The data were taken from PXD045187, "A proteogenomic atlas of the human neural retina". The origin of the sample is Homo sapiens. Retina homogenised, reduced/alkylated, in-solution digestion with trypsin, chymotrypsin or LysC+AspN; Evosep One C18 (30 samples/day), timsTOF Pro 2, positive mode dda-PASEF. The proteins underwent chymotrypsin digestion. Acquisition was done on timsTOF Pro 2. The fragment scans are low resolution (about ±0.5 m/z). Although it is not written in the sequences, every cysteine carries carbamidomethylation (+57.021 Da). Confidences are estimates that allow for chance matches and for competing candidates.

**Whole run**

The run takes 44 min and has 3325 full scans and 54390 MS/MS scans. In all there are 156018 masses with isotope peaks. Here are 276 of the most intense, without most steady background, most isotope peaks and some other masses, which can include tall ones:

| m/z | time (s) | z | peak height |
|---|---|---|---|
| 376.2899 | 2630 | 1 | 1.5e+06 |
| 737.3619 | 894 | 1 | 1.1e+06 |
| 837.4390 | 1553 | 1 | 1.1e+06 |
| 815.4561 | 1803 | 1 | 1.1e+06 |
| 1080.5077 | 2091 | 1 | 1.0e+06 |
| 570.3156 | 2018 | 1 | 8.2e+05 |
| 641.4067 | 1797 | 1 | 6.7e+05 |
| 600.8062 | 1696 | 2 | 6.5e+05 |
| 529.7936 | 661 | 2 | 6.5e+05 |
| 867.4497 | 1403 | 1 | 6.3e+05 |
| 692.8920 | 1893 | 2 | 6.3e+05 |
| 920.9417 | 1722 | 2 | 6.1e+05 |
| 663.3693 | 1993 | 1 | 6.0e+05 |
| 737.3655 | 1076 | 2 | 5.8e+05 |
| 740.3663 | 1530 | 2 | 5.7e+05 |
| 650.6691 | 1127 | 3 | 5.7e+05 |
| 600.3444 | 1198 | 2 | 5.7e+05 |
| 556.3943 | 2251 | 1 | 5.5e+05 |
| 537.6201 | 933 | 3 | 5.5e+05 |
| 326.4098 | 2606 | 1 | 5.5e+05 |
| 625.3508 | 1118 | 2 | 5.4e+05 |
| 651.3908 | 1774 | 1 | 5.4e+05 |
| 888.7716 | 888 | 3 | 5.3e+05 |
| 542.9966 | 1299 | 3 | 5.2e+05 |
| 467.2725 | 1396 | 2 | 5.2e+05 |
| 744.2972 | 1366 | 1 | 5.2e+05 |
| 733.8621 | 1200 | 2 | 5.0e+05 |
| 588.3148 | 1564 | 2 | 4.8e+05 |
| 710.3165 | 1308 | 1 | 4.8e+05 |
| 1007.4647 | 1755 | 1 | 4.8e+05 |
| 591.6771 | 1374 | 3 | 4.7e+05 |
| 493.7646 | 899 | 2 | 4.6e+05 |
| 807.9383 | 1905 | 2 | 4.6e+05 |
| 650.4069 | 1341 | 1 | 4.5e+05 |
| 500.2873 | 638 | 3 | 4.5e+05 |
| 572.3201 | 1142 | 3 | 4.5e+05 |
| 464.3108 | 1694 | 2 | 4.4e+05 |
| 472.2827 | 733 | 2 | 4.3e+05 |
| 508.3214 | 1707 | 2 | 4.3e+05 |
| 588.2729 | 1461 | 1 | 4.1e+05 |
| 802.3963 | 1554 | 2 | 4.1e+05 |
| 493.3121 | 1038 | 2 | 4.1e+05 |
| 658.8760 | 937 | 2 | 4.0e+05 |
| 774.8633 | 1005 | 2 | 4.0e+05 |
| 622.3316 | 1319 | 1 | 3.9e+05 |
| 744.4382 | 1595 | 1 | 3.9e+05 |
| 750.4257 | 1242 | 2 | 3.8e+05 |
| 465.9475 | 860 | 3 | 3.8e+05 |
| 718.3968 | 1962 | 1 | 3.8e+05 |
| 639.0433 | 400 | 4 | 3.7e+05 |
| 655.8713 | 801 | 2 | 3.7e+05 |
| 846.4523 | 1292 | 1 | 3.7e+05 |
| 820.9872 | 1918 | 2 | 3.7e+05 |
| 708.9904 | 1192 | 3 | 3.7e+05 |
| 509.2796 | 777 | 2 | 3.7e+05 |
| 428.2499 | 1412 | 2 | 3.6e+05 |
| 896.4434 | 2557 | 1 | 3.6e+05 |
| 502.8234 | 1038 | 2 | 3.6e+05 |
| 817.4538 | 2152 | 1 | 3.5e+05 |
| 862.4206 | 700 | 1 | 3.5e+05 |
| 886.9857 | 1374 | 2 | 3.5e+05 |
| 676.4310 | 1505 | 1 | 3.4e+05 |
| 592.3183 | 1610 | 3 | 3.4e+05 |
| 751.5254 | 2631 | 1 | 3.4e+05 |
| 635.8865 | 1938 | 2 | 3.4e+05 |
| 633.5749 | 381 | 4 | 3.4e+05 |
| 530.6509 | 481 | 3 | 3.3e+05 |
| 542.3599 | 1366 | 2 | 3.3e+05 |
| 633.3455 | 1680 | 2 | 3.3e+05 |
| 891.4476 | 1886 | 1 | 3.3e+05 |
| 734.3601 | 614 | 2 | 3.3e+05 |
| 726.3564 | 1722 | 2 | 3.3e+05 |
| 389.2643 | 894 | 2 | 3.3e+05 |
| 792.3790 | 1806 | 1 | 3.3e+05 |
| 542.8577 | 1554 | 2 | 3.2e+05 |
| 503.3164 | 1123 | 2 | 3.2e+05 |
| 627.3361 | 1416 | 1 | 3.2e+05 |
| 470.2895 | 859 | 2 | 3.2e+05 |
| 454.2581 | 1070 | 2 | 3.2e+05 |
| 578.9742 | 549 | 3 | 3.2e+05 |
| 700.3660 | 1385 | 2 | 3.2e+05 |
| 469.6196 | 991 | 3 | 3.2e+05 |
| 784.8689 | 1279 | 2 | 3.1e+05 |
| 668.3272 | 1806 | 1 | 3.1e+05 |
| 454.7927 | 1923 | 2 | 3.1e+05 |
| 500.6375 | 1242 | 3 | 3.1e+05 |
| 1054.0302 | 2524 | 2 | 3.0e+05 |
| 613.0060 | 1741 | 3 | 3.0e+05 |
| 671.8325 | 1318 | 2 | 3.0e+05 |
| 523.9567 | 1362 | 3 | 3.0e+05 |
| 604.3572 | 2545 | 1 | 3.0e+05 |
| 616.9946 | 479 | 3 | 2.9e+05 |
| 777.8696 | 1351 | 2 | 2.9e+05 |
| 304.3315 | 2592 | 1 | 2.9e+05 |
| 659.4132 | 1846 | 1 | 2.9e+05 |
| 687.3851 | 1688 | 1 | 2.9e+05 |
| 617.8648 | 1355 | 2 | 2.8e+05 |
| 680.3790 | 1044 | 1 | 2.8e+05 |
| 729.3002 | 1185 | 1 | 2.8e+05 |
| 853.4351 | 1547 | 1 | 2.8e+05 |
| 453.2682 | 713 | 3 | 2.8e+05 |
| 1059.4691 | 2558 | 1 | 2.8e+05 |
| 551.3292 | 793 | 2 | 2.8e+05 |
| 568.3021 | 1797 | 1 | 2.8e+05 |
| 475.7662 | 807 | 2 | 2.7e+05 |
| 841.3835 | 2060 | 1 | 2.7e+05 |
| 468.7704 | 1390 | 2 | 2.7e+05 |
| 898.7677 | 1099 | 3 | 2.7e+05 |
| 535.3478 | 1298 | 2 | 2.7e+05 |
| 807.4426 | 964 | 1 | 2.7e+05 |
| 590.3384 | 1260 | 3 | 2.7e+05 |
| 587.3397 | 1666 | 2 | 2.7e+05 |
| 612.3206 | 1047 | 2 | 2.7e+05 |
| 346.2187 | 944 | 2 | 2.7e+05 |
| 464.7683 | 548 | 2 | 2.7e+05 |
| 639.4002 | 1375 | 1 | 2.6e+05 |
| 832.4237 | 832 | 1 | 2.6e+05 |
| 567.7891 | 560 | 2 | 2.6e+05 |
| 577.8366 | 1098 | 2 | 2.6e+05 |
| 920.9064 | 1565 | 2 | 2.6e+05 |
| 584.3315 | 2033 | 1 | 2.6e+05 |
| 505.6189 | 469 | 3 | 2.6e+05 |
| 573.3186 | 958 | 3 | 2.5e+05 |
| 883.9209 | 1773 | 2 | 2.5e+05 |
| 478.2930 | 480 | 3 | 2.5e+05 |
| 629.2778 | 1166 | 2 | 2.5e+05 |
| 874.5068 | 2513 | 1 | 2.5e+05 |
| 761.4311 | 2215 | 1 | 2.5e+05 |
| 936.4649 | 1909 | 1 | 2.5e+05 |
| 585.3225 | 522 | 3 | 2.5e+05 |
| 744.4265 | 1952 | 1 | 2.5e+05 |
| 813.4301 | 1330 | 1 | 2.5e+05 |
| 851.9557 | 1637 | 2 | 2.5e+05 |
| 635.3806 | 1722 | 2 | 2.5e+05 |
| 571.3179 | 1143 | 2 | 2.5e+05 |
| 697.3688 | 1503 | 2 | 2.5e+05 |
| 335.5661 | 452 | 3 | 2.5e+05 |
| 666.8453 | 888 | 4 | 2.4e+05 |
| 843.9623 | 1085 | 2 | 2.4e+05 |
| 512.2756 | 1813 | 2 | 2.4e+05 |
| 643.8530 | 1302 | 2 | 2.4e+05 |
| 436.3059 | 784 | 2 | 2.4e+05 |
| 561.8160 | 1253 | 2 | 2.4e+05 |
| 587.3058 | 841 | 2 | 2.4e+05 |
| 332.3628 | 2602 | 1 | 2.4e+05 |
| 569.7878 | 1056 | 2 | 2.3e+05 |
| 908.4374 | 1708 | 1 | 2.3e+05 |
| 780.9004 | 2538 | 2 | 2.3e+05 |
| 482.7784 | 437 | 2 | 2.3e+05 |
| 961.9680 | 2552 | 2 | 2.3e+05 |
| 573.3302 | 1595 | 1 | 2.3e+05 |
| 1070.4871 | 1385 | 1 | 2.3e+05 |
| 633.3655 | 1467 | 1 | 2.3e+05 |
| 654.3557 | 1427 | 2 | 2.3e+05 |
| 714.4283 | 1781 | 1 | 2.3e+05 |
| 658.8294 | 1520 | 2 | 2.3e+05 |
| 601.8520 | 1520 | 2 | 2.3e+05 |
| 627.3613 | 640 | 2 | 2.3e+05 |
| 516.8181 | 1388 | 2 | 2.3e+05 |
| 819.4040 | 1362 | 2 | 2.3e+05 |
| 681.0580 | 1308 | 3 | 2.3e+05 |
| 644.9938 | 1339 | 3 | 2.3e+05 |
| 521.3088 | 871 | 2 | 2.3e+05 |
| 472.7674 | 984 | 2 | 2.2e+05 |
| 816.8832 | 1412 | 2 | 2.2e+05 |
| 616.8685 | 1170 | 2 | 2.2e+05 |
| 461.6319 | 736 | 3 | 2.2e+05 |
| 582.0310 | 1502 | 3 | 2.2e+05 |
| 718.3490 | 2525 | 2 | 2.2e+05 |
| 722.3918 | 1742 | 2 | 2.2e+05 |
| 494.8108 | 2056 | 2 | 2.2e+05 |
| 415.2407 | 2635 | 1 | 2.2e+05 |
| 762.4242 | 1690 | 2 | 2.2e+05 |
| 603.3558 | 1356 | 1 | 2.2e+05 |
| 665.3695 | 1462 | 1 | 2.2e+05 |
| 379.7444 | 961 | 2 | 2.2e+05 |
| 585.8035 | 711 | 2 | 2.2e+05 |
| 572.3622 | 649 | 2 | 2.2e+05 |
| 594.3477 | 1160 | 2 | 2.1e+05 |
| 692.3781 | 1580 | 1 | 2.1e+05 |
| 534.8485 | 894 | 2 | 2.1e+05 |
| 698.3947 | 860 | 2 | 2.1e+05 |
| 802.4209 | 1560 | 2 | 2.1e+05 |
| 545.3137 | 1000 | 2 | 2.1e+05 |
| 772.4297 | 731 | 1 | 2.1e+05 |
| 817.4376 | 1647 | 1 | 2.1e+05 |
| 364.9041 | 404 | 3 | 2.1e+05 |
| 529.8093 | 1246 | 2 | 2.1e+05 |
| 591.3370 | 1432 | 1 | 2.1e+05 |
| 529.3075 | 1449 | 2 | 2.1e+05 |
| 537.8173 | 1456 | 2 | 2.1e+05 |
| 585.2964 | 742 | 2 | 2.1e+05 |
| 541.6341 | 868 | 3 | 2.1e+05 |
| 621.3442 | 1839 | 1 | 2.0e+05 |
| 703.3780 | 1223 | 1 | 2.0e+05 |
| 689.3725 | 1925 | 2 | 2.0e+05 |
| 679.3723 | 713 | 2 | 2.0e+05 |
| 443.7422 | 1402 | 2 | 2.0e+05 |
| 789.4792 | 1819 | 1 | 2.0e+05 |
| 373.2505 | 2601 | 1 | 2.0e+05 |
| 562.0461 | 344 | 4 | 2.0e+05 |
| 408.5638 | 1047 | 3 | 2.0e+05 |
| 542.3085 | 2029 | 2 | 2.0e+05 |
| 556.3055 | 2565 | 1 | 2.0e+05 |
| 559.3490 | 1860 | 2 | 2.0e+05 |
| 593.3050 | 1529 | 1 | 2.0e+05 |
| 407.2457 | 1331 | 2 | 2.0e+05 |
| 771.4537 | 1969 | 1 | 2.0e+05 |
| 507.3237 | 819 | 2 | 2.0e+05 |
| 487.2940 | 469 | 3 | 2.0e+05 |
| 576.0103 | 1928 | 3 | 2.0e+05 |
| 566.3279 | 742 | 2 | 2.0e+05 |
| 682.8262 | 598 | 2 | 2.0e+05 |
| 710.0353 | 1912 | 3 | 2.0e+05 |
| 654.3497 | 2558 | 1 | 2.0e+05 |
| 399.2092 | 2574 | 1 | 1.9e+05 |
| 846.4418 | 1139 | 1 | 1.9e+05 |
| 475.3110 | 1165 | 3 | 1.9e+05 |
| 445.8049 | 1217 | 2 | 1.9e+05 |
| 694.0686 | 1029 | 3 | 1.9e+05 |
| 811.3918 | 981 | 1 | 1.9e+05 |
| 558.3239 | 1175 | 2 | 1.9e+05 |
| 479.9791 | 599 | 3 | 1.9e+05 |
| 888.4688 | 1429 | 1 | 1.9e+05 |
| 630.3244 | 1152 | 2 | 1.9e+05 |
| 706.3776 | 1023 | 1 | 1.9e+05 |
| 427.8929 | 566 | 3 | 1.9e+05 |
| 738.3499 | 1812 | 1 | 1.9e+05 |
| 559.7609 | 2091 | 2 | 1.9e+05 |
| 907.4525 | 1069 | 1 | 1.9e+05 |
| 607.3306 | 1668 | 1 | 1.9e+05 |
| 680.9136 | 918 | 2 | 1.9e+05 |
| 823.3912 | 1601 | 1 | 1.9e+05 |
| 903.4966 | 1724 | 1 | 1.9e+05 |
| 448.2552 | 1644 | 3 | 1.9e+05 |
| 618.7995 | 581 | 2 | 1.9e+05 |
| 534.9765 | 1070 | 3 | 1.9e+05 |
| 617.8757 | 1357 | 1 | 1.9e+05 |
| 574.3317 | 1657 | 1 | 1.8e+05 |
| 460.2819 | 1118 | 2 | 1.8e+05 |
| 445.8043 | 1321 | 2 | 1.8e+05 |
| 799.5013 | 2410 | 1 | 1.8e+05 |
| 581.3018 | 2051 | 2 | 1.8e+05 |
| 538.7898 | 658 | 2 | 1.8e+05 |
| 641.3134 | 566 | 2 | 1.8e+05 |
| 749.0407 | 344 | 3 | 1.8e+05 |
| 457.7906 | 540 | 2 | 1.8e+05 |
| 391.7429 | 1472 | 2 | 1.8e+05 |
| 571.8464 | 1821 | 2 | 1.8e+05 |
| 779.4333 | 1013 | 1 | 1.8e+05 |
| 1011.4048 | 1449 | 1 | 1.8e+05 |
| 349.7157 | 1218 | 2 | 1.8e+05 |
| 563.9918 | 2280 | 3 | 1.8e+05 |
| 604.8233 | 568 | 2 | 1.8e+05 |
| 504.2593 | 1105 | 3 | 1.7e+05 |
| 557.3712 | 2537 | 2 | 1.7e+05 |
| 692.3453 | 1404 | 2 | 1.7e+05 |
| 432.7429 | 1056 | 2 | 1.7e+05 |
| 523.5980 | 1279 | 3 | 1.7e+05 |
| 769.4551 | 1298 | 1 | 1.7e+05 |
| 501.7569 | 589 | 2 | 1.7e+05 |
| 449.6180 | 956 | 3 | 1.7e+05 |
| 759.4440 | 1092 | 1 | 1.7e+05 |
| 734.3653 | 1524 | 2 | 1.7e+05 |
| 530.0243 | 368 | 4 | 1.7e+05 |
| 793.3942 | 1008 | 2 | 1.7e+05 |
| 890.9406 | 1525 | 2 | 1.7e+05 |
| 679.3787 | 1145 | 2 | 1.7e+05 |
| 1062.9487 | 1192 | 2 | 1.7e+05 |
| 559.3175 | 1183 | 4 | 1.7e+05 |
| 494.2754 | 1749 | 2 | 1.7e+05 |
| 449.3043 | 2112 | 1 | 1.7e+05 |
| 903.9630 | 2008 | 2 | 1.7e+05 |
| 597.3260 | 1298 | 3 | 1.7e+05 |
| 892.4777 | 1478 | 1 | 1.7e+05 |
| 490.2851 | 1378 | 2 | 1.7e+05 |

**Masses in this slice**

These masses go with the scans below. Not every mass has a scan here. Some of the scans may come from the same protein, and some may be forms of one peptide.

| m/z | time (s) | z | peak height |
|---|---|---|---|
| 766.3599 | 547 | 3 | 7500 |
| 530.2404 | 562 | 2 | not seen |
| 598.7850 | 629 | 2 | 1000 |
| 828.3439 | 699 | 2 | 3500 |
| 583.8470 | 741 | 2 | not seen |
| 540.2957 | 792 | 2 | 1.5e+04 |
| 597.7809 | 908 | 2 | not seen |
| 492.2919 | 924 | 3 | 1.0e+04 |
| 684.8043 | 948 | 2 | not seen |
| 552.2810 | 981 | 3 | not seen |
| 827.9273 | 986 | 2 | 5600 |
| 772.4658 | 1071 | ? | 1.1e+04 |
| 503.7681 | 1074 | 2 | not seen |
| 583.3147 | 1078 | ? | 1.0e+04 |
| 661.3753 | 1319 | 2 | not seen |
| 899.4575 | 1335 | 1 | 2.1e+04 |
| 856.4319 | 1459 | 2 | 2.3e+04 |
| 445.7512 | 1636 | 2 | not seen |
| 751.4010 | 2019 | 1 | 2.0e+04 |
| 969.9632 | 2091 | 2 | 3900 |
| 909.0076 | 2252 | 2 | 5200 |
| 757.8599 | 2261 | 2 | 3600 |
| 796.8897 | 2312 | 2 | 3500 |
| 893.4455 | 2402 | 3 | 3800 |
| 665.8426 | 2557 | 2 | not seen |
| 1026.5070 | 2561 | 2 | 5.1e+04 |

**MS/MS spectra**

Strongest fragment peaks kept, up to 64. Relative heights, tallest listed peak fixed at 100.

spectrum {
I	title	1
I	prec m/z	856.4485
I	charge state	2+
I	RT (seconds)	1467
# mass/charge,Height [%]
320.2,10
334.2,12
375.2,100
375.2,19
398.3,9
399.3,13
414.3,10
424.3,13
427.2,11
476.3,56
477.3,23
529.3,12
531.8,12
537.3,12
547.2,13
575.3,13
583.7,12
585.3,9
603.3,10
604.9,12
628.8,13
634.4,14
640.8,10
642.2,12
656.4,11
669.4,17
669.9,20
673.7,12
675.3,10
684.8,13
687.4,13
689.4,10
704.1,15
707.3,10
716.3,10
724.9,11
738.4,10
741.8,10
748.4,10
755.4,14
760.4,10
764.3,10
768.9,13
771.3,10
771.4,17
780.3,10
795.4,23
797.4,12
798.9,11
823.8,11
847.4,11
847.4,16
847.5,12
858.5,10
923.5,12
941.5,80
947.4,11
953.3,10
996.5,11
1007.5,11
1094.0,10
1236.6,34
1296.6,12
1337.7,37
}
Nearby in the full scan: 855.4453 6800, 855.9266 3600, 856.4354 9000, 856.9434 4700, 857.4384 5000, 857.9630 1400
Suggested sequence: AMKPPETSVPVVTPTAS
Posterior probability: 90%
Identified fragments: 375.2 = y4, 476.3 = y5, 575.3 = y6, 771.4 = y8, 755.4 = b7, 941.5 = b9, 1236.6 = b12, 1337.7 = b13, 656.4 = y7-H2O, 738.4 = b7-NH3, 923.5 = b9-H2O, 847.4 = p-H2O(2+), 477.3 = y5 M+1

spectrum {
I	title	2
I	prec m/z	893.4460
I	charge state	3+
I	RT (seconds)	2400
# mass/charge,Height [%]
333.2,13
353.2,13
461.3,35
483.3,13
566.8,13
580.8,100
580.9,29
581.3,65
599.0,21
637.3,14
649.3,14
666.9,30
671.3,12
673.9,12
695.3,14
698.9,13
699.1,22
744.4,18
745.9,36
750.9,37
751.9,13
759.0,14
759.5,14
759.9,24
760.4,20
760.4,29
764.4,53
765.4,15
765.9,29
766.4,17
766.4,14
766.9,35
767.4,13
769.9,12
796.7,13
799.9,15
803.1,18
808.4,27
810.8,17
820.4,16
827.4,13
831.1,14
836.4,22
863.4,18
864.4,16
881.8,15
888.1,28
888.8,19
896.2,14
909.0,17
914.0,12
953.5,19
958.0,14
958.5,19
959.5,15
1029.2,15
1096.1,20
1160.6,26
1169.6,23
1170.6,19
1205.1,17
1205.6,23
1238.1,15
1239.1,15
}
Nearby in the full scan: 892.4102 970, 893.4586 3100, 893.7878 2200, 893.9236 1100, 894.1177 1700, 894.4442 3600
Suggested sequence: GNVAFPHLPGSAPSWPSLVDTSKQW
Posterior probability: 99%
From: Pre-mRNA 3'-end-processing factor FIP1 (FIP1L1, Q6UN15)
Identified fragments: 333.2 = y2, 461.3 = y3, 649.3 = y5, 764.4 = y6, 863.4 = y7, 1160.6 = y10, 580.8 = y10(2+), 765.9 = y13(2+), 1169.6 = y21(2+), 1205.1 = y22(2+), 836.4 = b8, 666.9 = b14(2+), 759.9 = b15(2+), 958.0 = b19(2+), 750.9 = b15-H2O(2+), 808.4 = b16(2+) or a8, 765.4 = y6 M+1

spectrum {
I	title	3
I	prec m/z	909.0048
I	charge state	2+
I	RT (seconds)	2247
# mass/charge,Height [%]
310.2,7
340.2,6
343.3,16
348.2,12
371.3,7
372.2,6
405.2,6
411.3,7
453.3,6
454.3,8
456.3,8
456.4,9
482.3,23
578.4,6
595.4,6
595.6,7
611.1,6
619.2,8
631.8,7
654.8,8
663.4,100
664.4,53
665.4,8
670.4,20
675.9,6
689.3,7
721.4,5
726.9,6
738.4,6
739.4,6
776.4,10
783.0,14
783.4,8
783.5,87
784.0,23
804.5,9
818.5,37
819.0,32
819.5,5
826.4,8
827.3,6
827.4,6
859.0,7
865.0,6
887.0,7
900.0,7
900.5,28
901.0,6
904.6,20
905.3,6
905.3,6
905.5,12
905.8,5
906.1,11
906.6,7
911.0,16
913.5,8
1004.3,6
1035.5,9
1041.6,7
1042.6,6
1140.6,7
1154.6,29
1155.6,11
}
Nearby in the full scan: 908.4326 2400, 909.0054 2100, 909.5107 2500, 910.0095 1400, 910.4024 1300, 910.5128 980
Suggested sequence: TKILDVLEEIPKNAAY
Posterior probability: 99%
From: NADH dehydrogenase [ubiquinone] 1 alpha subcomplex subunit 5 (NDUFA5, Q16718)
Identified fragments: 663.4 = y6, 776.4 = y7, 905.5 = y8, 453.3 = y8(2+), 343.3 = b3, 456.4 = b4, 670.4 = b6, 783.5 = b7, 1041.6 = b9, 1154.6 = b10, 783.0 = b14(2+), 818.5 = b15(2+), 900.0 = p-H2O(2+), 664.4 = y6 M+1, 1042.6 = b9 M+1, 1155.6 = b10 M+1

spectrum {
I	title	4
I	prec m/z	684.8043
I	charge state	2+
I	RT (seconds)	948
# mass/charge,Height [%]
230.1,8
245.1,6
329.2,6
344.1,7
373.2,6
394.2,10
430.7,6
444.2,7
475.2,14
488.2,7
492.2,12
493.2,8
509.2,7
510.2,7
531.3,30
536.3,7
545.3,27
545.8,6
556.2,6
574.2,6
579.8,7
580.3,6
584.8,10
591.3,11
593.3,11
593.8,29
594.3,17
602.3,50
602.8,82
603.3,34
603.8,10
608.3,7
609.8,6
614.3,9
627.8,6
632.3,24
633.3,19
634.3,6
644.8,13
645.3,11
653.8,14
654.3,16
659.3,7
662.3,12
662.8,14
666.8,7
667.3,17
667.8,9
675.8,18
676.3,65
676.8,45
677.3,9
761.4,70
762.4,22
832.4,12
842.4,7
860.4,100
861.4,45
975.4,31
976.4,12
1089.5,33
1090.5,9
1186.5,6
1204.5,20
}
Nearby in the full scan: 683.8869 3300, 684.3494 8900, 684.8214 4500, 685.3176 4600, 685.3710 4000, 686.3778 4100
Suggested sequence: SERSATEVDNNF
Posterior probability: 99%
From: Pre-mRNA 3'-end-processing factor FIP1 (FIP1L1, Q6UN15)
Identified fragments: 394.2 = y3, 509.2 = y4, 608.3 = y5, 373.2 = b3, 531.3 = b5, 632.3 = b6, 761.4 = b7, 860.4 = b8, 430.7 = b8(2+), 975.4 = b9, 488.2 = b9(2+), 1089.5 = b10, 545.3 = b10(2+), 602.3 = b11(2+), 492.2 = y4-NH3, 591.3 = y5-NH3, 614.3 = b6-H2O, 842.4 = b8-H2O, 1186.5 = b11-NH3, 832.4 = a8, 675.8 = p-H2O(2+), 762.4 = b7 M+1, 861.4 = b8 M+1, 976.4 = b9 M+1, 1090.5 = b10 M+1

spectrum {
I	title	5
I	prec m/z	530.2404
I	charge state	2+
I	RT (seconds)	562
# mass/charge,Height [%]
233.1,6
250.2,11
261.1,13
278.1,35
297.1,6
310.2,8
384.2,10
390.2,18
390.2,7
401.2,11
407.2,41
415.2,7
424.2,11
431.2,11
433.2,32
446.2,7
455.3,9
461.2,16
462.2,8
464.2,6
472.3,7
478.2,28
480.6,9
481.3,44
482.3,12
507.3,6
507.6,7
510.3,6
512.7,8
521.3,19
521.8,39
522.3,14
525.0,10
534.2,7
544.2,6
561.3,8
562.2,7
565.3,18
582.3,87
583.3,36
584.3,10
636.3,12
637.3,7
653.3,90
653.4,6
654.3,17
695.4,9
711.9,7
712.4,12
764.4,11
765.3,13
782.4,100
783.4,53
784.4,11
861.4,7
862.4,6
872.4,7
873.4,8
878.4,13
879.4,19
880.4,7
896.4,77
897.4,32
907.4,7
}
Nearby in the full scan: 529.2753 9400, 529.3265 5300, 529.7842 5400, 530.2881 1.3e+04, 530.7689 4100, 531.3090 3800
Suggested sequence: YNEATGNKY
Posterior probability: 99%
From: Tubulin beta-2B chain (TUBB2B, Q9BVA1)
Identified fragments: 310.2 = y2, 424.2 = y3, 481.3 = y4, 582.3 = y5, 653.3 = y6, 782.4 = y7, 896.4 = y8, 278.1 = b2, 407.2 = b3, 478.2 = b4, 636.3 = b6, 878.4 = b8, 464.2 = y4-NH3, 565.3 = y5-NH3, 764.4 = y7-H2O, 765.3 = y7-NH3, 879.4 = y8-NH3, 261.1 = b2-NH3, 390.2 = b3-NH3, 461.2 = b4-NH3, 561.3 = b5-H2O, 861.4 = b8-NH3, 250.2 = a2, 521.3 = p-H2O(2+), 482.3 = y4 M+1, 583.3 = y5 M+1, 783.4 = y7 M+1, 880.4 = y8-NH3 M+1, 897.4 = y8 M+1

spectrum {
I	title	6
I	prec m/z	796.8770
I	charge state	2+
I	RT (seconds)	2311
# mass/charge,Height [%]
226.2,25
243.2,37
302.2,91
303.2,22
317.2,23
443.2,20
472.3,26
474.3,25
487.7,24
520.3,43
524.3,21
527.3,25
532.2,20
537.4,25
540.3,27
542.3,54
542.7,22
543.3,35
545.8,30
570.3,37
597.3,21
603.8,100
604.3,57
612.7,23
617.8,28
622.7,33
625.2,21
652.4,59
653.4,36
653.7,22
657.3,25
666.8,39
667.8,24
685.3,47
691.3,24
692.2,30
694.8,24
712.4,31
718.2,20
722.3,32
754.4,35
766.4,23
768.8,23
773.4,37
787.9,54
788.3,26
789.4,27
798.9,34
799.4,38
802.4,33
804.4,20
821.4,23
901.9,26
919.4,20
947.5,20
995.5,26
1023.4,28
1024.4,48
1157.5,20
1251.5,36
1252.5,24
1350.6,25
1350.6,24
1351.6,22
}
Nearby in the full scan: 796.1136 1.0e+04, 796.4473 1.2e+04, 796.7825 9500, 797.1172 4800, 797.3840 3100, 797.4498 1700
Suggested sequence: LEVDLDSFEDKPW
Posterior probability: 99%
From: Pre-mRNA 3'-end-processing factor FIP1 (FIP1L1, Q6UN15)
Identified fragments: 302.2 = y2, 821.4 = y6, 1023.4 = y8, 1251.5 = y10, 1350.6 = y11, 243.2 = b2, 570.3 = b5, 685.3 = b6, 919.4 = b8, 694.8 = b12(2+), 527.3 = y4-H2O, 804.4 = y6-NH3, 226.2 = b2-NH3, 754.4 = b7-H2O, 657.3 = y5-NH3 or a6, 787.9 = p-H2O(2+), 1252.5 = y10 M+1

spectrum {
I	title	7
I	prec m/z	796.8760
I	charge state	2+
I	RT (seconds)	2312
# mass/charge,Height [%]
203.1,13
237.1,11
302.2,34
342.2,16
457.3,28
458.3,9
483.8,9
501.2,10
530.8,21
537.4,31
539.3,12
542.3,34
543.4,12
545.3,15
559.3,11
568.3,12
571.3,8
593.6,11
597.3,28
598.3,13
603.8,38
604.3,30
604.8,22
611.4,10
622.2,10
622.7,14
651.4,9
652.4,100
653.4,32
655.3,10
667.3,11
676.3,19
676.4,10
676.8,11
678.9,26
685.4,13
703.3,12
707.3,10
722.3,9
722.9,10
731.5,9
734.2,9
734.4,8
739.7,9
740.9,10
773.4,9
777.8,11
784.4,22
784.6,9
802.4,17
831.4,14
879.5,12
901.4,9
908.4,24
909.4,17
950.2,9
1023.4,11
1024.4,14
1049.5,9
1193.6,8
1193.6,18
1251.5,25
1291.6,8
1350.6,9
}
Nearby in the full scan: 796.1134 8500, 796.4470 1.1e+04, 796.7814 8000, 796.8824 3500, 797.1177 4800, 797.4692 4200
The same precursor as scan 6 and at about the same time. The peaks in common include that scan's b6, y2, y8, y10 and y11.
Suggested sequence: LEVDLDSFEDKPW
Posterior probability: 99%
From: Pre-mRNA 3'-end-processing factor FIP1 (FIP1L1, Q6UN15)
Identified fragments: 302.2 = y2, 545.3 = y4, 908.4 = y7, 1023.4 = y8, 1251.5 = y10, 1350.6 = y11, 342.2 = b3, 457.3 = b4, 685.4 = b6, 1291.6 = b11, 901.4 = b8-H2O, 542.3 = a5, 458.3 = b4 M+1, 909.4 = y7 M+1

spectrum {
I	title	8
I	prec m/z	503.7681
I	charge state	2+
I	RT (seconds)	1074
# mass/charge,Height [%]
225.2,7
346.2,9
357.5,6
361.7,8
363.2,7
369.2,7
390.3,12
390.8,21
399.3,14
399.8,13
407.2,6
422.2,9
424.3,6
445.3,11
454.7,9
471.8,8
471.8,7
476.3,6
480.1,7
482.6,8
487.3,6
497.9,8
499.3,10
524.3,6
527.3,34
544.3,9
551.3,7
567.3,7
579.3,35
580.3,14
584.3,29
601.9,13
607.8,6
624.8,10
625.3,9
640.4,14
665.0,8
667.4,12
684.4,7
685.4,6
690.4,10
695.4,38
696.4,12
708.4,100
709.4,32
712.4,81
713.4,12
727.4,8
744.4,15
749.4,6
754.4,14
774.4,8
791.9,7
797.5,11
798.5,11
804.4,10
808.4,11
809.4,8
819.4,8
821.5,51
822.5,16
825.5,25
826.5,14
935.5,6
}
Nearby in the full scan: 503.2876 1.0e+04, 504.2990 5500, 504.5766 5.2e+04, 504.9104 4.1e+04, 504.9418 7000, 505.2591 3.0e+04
Suggested sequence: ANLERQIY
Posterior probability: 99%
From: Chromatin modification-related protein MEAF6 (MEAF6, Q9HAF1)
Identified fragments: 579.3 = y4, 708.4 = y5, 821.5 = y6, 935.5 = y7, 584.3 = b5, 712.4 = b6, 825.5 = b7, 690.4 = y5-H2O, 804.4 = y6-NH3, 567.3 = b5-NH3, 695.4 = b6-NH3, 808.4 = b7-NH3, 684.4 = a6, 797.5 = a7, 580.3 = y4 M+1, 696.4 = b6-NH3 M+1, 709.4 = y5 M+1, 713.4 = b6 M+1, 822.5 = y6 M+1, 826.5 = b7 M+1

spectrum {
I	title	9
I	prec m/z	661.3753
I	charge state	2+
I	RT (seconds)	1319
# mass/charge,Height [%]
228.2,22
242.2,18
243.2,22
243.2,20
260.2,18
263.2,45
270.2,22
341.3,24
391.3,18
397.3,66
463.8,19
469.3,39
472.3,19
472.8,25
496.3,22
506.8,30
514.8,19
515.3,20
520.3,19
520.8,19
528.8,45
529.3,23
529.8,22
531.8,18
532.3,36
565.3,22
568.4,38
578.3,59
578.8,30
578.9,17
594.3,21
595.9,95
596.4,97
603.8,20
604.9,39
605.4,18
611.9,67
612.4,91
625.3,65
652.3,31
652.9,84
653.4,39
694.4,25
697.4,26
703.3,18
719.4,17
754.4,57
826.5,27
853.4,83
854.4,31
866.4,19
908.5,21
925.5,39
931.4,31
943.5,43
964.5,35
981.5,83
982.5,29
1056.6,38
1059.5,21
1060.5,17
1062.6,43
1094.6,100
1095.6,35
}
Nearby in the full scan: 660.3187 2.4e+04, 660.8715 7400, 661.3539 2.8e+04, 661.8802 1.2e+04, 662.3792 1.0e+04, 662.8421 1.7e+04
Suggested sequence: VKLQVEEVHQL
Posterior probability: 99%
From: Diablo IAP-binding mitochondrial protein (DIABLO, Q9NR28)
Identified fragments: 260.2 = y2, 397.3 = y3, 496.3 = y4, 625.3 = y5, 754.4 = y6, 853.4 = y7, 981.5 = y8, 1094.6 = y9, 611.9 = y10(2+), 228.2 = b2, 341.3 = b3, 469.3 = b4, 568.4 = b5, 697.4 = b6, 826.5 = b7, 925.5 = b8, 1062.6 = b9, 531.8 = b9(2+), 595.9 = b10(2+), 242.2 = y2-H2O, 243.2 = y2-NH3, 908.5 = b8-NH3, 652.3 = p-H2O(2+), 854.4 = y7 M+1, 982.5 = y8 M+1, 1095.6 = y9 M+1

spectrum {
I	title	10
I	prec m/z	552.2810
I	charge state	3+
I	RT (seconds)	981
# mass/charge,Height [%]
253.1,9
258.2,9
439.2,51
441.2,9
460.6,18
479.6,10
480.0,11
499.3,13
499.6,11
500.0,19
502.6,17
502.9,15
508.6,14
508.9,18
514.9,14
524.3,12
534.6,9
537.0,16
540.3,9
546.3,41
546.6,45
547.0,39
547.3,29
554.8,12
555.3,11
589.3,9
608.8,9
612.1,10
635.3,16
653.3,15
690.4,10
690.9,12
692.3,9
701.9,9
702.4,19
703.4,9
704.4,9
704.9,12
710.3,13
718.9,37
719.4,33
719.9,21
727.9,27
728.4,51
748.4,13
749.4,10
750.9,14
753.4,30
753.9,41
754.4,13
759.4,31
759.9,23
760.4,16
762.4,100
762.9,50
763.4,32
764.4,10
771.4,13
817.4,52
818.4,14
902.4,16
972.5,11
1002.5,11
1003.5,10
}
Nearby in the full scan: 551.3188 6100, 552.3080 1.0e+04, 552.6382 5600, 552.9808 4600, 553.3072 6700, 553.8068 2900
Suggested sequence: HDWITGKNRPSSGSL
Posterior probability: 99%
From: Dihydropteridine reductase (QDPR, P09417)
Identified fragments: 817.4 = y8, 1002.5 = y10, 608.8 = y12(2+), 701.9 = y13(2+), 759.4 = y14(2+), 253.1 = b2, 439.2 = b3, 653.3 = b5, 710.3 = b6, 554.8 = b9(2+), 690.4 = b12(2+), 718.9 = b13(2+), 762.4 = b14(2+), 258.2 = y3-H2O, 635.3 = b5-H2O, 692.3 = b6-H2O, 546.6 = p-H2O(3+), 818.4 = y8 M+1

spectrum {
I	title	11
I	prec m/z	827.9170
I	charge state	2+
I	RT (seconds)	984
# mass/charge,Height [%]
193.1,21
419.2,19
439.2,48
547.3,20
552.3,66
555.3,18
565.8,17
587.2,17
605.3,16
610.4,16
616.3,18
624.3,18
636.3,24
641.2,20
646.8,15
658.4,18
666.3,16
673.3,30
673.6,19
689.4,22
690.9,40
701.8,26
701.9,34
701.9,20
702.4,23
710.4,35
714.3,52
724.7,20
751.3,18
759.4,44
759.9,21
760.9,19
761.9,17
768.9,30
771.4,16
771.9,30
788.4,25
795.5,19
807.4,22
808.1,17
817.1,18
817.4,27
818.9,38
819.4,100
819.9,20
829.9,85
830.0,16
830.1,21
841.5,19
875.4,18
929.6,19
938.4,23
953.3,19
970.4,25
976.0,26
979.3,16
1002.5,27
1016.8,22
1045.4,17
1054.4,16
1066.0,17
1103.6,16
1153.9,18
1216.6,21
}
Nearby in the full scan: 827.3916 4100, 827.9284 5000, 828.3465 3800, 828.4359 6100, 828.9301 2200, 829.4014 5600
The same neutral mass as scan 10, in a different charge state and at about the same time. Recurring here: that scan's b3, b6, y8, y10, y13(2+) and y14(2+).
Suggested sequence: HDWITGKNRPSSGSL
Posterior probability: 99%
From: Dihydropteridine reductase (QDPR, P09417)
Identified fragments: 547.3 = y6, 817.4 = y8, 1002.5 = y10, 1103.6 = y11, 1216.6 = y12, 701.9 = y13(2+), 759.4 = y14(2+), 439.2 = b3, 552.3 = b4, 710.4 = b6, 818.9 = p-H2O(2+)

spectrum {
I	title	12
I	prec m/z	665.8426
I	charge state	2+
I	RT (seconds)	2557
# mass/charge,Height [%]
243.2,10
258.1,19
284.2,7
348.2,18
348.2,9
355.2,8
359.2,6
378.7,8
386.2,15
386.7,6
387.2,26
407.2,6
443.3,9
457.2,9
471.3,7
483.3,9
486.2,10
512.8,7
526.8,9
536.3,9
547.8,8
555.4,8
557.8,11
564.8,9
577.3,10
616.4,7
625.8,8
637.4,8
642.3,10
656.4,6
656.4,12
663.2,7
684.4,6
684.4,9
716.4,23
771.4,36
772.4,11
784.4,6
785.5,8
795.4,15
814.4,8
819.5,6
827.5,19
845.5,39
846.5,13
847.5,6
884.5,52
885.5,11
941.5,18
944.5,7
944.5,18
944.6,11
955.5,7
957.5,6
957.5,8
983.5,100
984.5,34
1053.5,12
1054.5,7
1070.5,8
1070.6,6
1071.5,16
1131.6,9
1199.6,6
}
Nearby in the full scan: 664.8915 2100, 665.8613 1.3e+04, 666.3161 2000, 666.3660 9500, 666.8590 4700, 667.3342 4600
Suggested sequence: (+42.01)-SAGEVERLVSEL
Posterior probability: 99%
From: Pre-mRNA 3'-end-processing factor FIP1 (FIP1L1, Q6UN15)
Identified fragments: 348.2 = y3, 716.4 = y6, 845.5 = y7, 944.5 = y8, 258.1 = b3, 387.2 = b4, 486.2 = b5, 771.4 = b7, 386.2 = b7(2+), 884.5 = b8, 983.5 = b9, 1070.5 = b10, 1199.6 = b11, 243.2 = y2-H2O, 827.5 = y7-H2O, 1053.5 = b10-NH3, 359.2 = a4, 955.5 = a9, 772.4 = b7 M+1, 846.5 = y7 M+1, 885.5 = b8 M+1, 984.5 = b9 M+1, 1054.5 = b10-NH3 M+1

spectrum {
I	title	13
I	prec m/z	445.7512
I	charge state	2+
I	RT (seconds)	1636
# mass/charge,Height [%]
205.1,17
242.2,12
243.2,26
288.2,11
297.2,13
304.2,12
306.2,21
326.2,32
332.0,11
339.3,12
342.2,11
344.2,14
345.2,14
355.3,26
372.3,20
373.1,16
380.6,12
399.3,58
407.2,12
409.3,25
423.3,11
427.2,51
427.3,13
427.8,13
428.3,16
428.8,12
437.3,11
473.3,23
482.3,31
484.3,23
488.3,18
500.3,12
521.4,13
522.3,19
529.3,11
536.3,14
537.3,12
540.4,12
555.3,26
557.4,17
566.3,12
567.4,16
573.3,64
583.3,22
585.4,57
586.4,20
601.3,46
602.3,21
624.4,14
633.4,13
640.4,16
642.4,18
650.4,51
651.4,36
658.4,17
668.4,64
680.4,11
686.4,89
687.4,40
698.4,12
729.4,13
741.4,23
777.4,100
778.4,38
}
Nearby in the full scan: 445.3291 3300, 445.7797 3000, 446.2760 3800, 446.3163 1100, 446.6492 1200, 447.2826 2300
Suggested sequence: LKLETTW
Posterior probability: 99%
From: Diablo IAP-binding mitochondrial protein (DIABLO, Q9NR28)
Identified fragments: 205.1 = y1, 306.2 = y2, 407.2 = y3, 536.3 = y4, 777.4 = y6, 242.2 = b2, 355.3 = b3, 484.3 = b4, 585.4 = b5, 686.4 = b6, 288.2 = y2-H2O, 567.4 = b5-H2O, 668.4 = b6-H2O, 586.4 = b5 M+1, 687.4 = b6 M+1, 778.4 = y6 M+1

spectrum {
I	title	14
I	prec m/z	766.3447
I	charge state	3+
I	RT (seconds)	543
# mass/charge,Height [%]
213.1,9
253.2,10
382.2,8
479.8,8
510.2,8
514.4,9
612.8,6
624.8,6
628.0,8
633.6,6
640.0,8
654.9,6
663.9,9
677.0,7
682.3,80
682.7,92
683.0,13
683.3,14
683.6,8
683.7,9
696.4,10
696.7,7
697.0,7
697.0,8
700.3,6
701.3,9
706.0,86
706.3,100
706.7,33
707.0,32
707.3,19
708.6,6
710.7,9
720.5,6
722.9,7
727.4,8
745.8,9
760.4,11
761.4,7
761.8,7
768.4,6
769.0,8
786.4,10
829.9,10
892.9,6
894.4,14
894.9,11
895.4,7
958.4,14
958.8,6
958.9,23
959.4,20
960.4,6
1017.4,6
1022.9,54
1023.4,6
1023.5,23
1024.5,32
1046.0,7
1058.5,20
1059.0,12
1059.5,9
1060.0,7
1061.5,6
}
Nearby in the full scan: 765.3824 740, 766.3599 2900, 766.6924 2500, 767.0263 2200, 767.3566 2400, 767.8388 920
Suggested sequence: RQKTQEEGEERAESEQEAY
Posterior probability: 90%
From: Diablo IAP-binding mitochondrial protein (DIABLO, Q9NR28)
Identified fragments: 253.2 = y2, 382.2 = y3, 510.2 = y4, 514.4 = b4, 786.4 = b13(2+), 829.9 = b14(2+), 894.4 = b15(2+), 958.9 = b16(2+), 1022.9 = b17(2+), 682.7 = b17(3+), 1058.5 = b18(2+), 706.3 = b18(3+), 760.4 = p-H2O(3+)

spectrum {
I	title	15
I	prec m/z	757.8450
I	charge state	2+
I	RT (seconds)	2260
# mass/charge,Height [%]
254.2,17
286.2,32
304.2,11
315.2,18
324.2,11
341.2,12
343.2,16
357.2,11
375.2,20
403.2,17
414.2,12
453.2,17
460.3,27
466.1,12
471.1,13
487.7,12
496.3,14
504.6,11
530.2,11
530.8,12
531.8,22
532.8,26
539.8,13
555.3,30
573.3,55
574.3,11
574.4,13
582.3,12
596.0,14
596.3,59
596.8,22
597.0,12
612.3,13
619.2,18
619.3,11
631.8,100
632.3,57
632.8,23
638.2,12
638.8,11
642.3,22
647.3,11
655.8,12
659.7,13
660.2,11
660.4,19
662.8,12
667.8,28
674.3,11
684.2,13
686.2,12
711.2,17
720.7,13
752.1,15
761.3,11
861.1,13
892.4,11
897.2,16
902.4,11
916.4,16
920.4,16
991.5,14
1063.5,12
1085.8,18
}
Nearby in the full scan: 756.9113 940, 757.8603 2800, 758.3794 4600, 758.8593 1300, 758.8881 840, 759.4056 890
Suggested sequence: MTAVGLSEMAAEAAY
Posterior probability: 99%
From: Diablo IAP-binding mitochondrial protein (DIABLO, Q9NR28)
Identified fragments: 324.2 = y3, 453.2 = y4, 304.2 = b3, 403.2 = b4, 460.3 = b5, 573.3 = b6, 660.4 = b7, 920.4 = b9, 991.5 = b10, 286.2 = b3-H2O, 555.3 = b6-H2O, 642.3 = b7-H2O, 902.4 = b9-H2O, 375.2 = a4, 574.3 = b6 M+1

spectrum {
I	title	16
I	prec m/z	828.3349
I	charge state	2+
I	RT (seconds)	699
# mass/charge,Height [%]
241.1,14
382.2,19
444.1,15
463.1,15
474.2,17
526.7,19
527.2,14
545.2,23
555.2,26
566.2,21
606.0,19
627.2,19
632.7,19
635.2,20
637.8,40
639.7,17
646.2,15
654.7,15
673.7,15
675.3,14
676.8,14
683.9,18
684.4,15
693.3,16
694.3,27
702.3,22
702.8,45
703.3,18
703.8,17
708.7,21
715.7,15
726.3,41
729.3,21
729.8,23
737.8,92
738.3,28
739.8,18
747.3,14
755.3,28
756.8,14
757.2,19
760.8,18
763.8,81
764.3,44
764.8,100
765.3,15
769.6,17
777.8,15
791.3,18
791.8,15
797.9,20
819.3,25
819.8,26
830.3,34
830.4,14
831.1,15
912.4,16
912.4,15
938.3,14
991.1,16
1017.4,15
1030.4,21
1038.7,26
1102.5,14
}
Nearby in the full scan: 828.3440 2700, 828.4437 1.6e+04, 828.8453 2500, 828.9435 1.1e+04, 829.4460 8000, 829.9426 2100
Against scan 14, the neutral mass is about 641.36 Da lighter. Recurring here: that scan's y3. Moved by the same mass, divided by the ion's charge: scan 14's b16(2+) to 637.8 (b11(2+) here), b18(2+) to 737.8 (b13(2+) here).
Suggested sequence: EEGEERAESEQEAY
Posterior probability: 99%
From: Diablo IAP-binding mitochondrial protein (DIABLO, Q9NR28)
Identified fragments: 382.2 = y3, 726.3 = y6, 763.8 = y13(2+), 1017.4 = b9, 637.8 = b11(2+), 737.8 = b13(2+), 241.1 = b2-H2O, 912.4 = b8-H2O, 702.3 = a6 or b12(2+), 819.3 = p-H2O(2+)

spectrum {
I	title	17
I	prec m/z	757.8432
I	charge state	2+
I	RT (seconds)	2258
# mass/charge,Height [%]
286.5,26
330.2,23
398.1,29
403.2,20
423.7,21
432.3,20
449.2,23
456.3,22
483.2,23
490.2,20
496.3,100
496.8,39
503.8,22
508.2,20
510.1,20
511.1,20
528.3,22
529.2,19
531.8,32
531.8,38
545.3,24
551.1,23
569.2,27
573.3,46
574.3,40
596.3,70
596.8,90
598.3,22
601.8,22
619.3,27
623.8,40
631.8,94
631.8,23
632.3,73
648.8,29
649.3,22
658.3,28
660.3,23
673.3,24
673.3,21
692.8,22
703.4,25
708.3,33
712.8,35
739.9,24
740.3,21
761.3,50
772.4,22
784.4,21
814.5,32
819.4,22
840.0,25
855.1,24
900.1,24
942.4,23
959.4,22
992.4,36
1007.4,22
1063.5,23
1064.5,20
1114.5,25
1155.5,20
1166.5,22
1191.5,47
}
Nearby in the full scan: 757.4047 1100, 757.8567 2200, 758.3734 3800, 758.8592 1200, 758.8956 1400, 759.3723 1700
The same precursor as scan 15 and at about the same time. The peaks in common include scan 15's b4, b6 and b7.
Suggested sequence: MTAVGLSEMAAEAAY
Posterior probability: 90%
From: Diablo IAP-binding mitochondrial protein (DIABLO, Q9NR28)
Identified fragments: 942.4 = y9, 403.2 = b4, 573.3 = b6, 660.3 = b7, 1191.5 = b12, 432.3 = a5, 545.3 = a6

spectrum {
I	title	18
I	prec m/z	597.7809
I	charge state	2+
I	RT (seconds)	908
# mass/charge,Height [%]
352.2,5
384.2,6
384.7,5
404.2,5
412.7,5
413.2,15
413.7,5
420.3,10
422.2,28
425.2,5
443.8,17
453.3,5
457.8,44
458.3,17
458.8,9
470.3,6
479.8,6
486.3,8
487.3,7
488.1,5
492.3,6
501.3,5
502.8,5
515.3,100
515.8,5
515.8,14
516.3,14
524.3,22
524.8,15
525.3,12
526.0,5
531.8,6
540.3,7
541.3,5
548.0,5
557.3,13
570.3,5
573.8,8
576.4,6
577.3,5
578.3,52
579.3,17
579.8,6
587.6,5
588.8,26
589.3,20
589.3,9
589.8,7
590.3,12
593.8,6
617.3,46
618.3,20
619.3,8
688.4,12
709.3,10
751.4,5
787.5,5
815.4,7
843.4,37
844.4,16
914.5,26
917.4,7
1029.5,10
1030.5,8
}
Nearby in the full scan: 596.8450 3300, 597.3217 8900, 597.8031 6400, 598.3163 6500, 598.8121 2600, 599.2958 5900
Suggested sequence: NRKSMPEADF
Posterior probability: 99%
From: Dihydropteridine reductase (QDPR, P09417)
Identified fragments: 352.2 = y3, 578.3 = y5, 709.3 = y6, 486.3 = b4, 617.3 = b5, 843.4 = b7, 422.2 = b7(2+), 914.5 = b8, 457.8 = b8(2+), 1029.5 = b9, 515.3 = b9(2+), 458.3 = a4, 815.4 = a7, 588.8 = p-H2O(2+), 579.3 = y5 M+1, 618.3 = b5 M+1, 844.4 = b7 M+1, 1030.5 = b9 M+1

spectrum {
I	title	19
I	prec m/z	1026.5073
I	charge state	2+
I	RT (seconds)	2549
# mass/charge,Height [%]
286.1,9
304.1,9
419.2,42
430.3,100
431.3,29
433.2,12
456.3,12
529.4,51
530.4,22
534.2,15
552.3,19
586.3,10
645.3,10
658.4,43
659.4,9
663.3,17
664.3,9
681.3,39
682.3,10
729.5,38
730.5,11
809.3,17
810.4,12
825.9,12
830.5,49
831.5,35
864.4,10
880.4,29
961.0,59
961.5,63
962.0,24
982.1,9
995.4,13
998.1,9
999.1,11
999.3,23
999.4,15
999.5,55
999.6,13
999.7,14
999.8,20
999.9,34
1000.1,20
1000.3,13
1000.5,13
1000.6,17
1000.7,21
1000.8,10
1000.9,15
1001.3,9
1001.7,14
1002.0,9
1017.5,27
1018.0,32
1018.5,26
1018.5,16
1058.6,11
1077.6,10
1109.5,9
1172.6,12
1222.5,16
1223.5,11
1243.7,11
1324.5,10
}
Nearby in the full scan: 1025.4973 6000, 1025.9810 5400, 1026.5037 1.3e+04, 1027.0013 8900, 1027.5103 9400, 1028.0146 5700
Suggested sequence: TDSFTEQADQVTAEVGKLL
Posterior probability: 99%
From: Dihydropteridine reductase (QDPR, P09417)
Identified fragments: 430.3 = y4, 529.4 = y5, 658.4 = y6, 729.5 = y7, 830.5 = y8, 1172.6 = y11, 1243.7 = y12, 304.1 = b3, 552.3 = b5, 681.3 = b6, 809.3 = b7, 880.4 = b8, 995.4 = b9, 1222.5 = b11, 961.5 = b18(2+), 286.1 = b3-H2O, 433.2 = b4-H2O, 534.2 = b5-H2O, 663.3 = b6-H2O, 1018.0 = p-H2O(2+), 431.3 = y4 M+1, 530.4 = y5 M+1, 659.4 = y6 M+1, 664.3 = b6-H2O M+1, 682.3 = b6 M+1, 730.5 = y7 M+1, 1223.5 = b11 M+1

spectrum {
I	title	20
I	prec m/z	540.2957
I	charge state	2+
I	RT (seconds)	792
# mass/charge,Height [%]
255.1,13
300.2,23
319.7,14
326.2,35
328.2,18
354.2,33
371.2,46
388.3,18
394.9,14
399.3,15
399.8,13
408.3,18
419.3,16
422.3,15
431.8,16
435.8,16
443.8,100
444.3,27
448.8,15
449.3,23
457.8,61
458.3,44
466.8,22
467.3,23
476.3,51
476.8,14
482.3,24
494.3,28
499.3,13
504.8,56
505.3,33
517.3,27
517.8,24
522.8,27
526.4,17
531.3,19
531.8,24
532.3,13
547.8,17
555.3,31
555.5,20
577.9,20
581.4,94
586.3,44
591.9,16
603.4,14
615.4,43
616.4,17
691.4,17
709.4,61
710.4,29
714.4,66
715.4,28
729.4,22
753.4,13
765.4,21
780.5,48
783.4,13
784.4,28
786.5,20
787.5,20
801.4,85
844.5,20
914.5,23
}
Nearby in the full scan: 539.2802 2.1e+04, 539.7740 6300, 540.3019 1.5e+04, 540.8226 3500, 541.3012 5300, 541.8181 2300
Suggested sequence: AGGNAKSKSLF
Posterior probability: 99%
From: Dihydropteridine reductase (QDPR, P09417)
Identified fragments: 494.3 = y4, 581.4 = y5, 709.4 = y6, 780.5 = y7, 504.8 = y10(2+), 300.2 = b4, 371.2 = b5, 499.3 = b6, 586.3 = b7, 714.4 = b8, 801.4 = b9, 914.5 = b10, 457.8 = b10(2+), 691.4 = y6-H2O, 354.2 = b5-NH3, 482.3 = b6-NH3, 783.4 = b9-H2O, 784.4 = b9-NH3, 476.3 = y9(2+) or y4-H2O, 531.3 = p-H2O(2+), 710.4 = y6 M+1, 715.4 = b8 M+1

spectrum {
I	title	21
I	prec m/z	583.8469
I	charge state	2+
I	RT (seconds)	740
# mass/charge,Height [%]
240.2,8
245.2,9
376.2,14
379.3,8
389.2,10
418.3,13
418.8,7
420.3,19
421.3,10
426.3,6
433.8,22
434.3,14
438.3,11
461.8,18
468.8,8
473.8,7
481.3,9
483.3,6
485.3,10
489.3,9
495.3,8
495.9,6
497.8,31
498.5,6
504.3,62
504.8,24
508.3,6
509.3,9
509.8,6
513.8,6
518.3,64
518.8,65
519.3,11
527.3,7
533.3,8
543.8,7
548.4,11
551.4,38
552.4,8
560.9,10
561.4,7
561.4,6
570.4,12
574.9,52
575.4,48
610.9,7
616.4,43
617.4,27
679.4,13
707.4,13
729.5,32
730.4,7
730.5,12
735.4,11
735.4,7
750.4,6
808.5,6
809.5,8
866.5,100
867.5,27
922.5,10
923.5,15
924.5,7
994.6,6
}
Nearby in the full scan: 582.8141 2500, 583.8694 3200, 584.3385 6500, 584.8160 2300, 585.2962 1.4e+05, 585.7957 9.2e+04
Suggested sequence: ATKHLKEGGLL
Posterior probability: 99%
From: Dihydropteridine reductase (QDPR, P09417)
Identified fragments: 245.2 = y2, 616.4 = y6, 729.5 = y7, 866.5 = y8, 994.6 = y9, 497.8 = y9(2+), 548.4 = y10(2+), 438.3 = b4, 551.4 = b5, 679.4 = b6, 808.5 = b7, 922.5 = b9, 461.8 = b9(2+), 518.3 = b10(2+), 420.3 = b4-H2O, 533.3 = b5-H2O, 574.9 = p-H2O(2+), 552.4 = b5 M+1, 730.4 = y7 M+1, 867.5 = y8 M+1

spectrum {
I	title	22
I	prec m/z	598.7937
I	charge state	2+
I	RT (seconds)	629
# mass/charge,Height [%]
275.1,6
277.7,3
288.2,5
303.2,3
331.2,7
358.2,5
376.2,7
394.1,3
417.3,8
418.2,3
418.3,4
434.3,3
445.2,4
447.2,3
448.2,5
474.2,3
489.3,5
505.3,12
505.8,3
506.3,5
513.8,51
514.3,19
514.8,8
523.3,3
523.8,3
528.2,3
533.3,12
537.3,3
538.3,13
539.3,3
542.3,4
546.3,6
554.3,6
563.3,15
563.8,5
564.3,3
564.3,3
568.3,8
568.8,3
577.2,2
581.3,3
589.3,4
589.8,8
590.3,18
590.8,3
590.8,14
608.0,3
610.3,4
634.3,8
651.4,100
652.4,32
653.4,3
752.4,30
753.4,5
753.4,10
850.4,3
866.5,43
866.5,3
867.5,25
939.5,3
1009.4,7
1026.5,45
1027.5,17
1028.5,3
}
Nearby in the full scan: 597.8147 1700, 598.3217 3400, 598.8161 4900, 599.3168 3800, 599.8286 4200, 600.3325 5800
Suggested sequence: AVCNTPHERL
Posterior probability: 99%
From: NADH dehydrogenase [ubiquinone] 1 alpha subcomplex subunit 5 (NDUFA5, Q16718)
Identified fragments: 288.2 = y2, 417.3 = y3, 554.3 = y4, 651.4 = y5, 752.4 = y6, 866.5 = y7, 1026.5 = y8, 513.8 = y8(2+), 563.3 = y9(2+), 331.2 = b3, 445.2 = b4, 546.3 = b5, 533.3 = b9(2+), 537.3 = y4-NH3, 634.3 = y5-NH3, 1009.4 = y8-NH3, 528.2 = b5-H2O, 303.2 = a3, 589.8 = p-H2O(2+), 418.2 = y3 M+1, 652.4 = y5 M+1, 753.4 = y6 M+1, 1027.5 = y8 M+1

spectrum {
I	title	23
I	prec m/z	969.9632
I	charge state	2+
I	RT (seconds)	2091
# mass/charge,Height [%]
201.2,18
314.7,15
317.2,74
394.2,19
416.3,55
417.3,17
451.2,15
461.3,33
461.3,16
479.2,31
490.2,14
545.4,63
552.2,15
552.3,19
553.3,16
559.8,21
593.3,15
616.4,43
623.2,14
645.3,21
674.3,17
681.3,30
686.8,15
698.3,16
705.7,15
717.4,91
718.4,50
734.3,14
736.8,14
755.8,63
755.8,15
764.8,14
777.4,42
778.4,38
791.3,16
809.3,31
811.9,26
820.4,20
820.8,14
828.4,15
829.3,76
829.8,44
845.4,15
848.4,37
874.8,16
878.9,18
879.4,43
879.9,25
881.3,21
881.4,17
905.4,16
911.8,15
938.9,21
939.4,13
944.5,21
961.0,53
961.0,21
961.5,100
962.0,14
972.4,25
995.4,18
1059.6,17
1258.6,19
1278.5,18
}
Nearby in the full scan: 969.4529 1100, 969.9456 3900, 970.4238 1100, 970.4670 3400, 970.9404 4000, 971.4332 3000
Relative to scan 19, this peptide measures about 113.09 Da lighter. Recurring here: scan 19's b5, b6, b7 and b9. Moved by the same mass: that scan's y4 to 317.2 (y3 here), y5 to 416.3 (y4 here), y6 to 545.4 (y5 here), y7 to 616.4 (y6 here), y8 to 717.4 (y7 here).
Suggested sequence: TDSFTEQADQVTAEVGKL
Posterior probability: 99%
From: Dihydropteridine reductase (QDPR, P09417)
Identified fragments: 317.2 = y3, 416.3 = y4, 545.4 = y5, 616.4 = y6, 717.4 = y7, 944.5 = y9, 1059.6 = y10, 1258.6 = y12, 451.2 = b4, 552.3 = b5, 681.3 = b6, 809.3 = b7, 995.4 = b9, 791.3 = b7-H2O, 961.5 = p-H2O(2+), 417.3 = y4 M+1, 718.4 = y7 M+1

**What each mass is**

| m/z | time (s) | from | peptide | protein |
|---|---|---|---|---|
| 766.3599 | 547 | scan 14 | RQKTQEEGEERAESEQEAY | DIABLO |
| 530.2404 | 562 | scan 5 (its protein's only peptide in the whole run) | YNEATGNKY | TUBB2B (rests on one peptide) |
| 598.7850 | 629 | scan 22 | AVCNTPHERL | NDUFA5 |
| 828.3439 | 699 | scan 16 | EEGEERAESEQEAY | DIABLO |
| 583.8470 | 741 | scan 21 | ATKHLKEGGLL | QDPR |
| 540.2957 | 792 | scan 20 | AGGNAKSKSLF | QDPR |
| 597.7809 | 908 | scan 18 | NRKSMPEADF | QDPR |
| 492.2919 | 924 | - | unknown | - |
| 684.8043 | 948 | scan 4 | SERSATEVDNNF | FIP1L1 |
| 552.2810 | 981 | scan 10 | HDWITGKNRPSSGSL | QDPR |
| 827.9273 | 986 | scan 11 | HDWITGKNRPSSGSL | QDPR |
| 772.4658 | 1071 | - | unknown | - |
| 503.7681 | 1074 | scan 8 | ANLERQIY | MEAF6 |
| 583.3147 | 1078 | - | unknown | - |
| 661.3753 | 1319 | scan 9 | VKLQVEEVHQL | DIABLO |
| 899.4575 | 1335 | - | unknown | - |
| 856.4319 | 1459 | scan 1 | AMKPPETSVPVVTPTAS | - |
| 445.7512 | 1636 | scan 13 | LKLETTW | DIABLO |
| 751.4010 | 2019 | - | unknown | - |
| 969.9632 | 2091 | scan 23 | TDSFTEQADQVTAEVGKL | QDPR |
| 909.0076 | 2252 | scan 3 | TKILDVLEEIPKNAAY | NDUFA5 |
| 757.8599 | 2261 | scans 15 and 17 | MTAVGLSEMAAEAAY | DIABLO |
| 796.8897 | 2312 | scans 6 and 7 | LEVDLDSFEDKPW | FIP1L1 |
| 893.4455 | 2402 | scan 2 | GNVAFPHLPGSAPSWPSLVDTSKQW | FIP1L1 |
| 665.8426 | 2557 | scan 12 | (+42.01)-SAGEVERLVSEL | FIP1L1 |
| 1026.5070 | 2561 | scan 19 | TDSFTEQADQVTAEVGKLL | QDPR |

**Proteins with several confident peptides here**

- Scans 2, 4, 6, 7 and 12: 4 peptides of Pre-mRNA 3'-end-processing factor FIP1 (FIP1L1, Q6UN15). These scans cover residues 2-13, 153-165, 342-353 and 427-451 of its 594 residues.
- Scans 3 and 22: 2 peptides of NADH dehydrogenase [ubiquinone] 1 alpha subcomplex subunit 5 (NDUFA5, Q16718). These scans cover residues 15-24 and 29-44 of its 116 residues.
- Scans 9, 13, 14, 15, 16 and 17: 5 peptides of Diablo IAP-binding mitochondrial protein (DIABLO, Q9NR28). These scans cover residues 151-172, 190-200 and 217-235 of its 239 residues.
- Scans 10, 11, 18, 19, 20, 21 and 23: 6 peptides of Dihydropteridine reductase (QDPR, P09417). These scans cover residues 57-75, 91-101, 122-132, 190-199 and 213-227 of its 244 residues.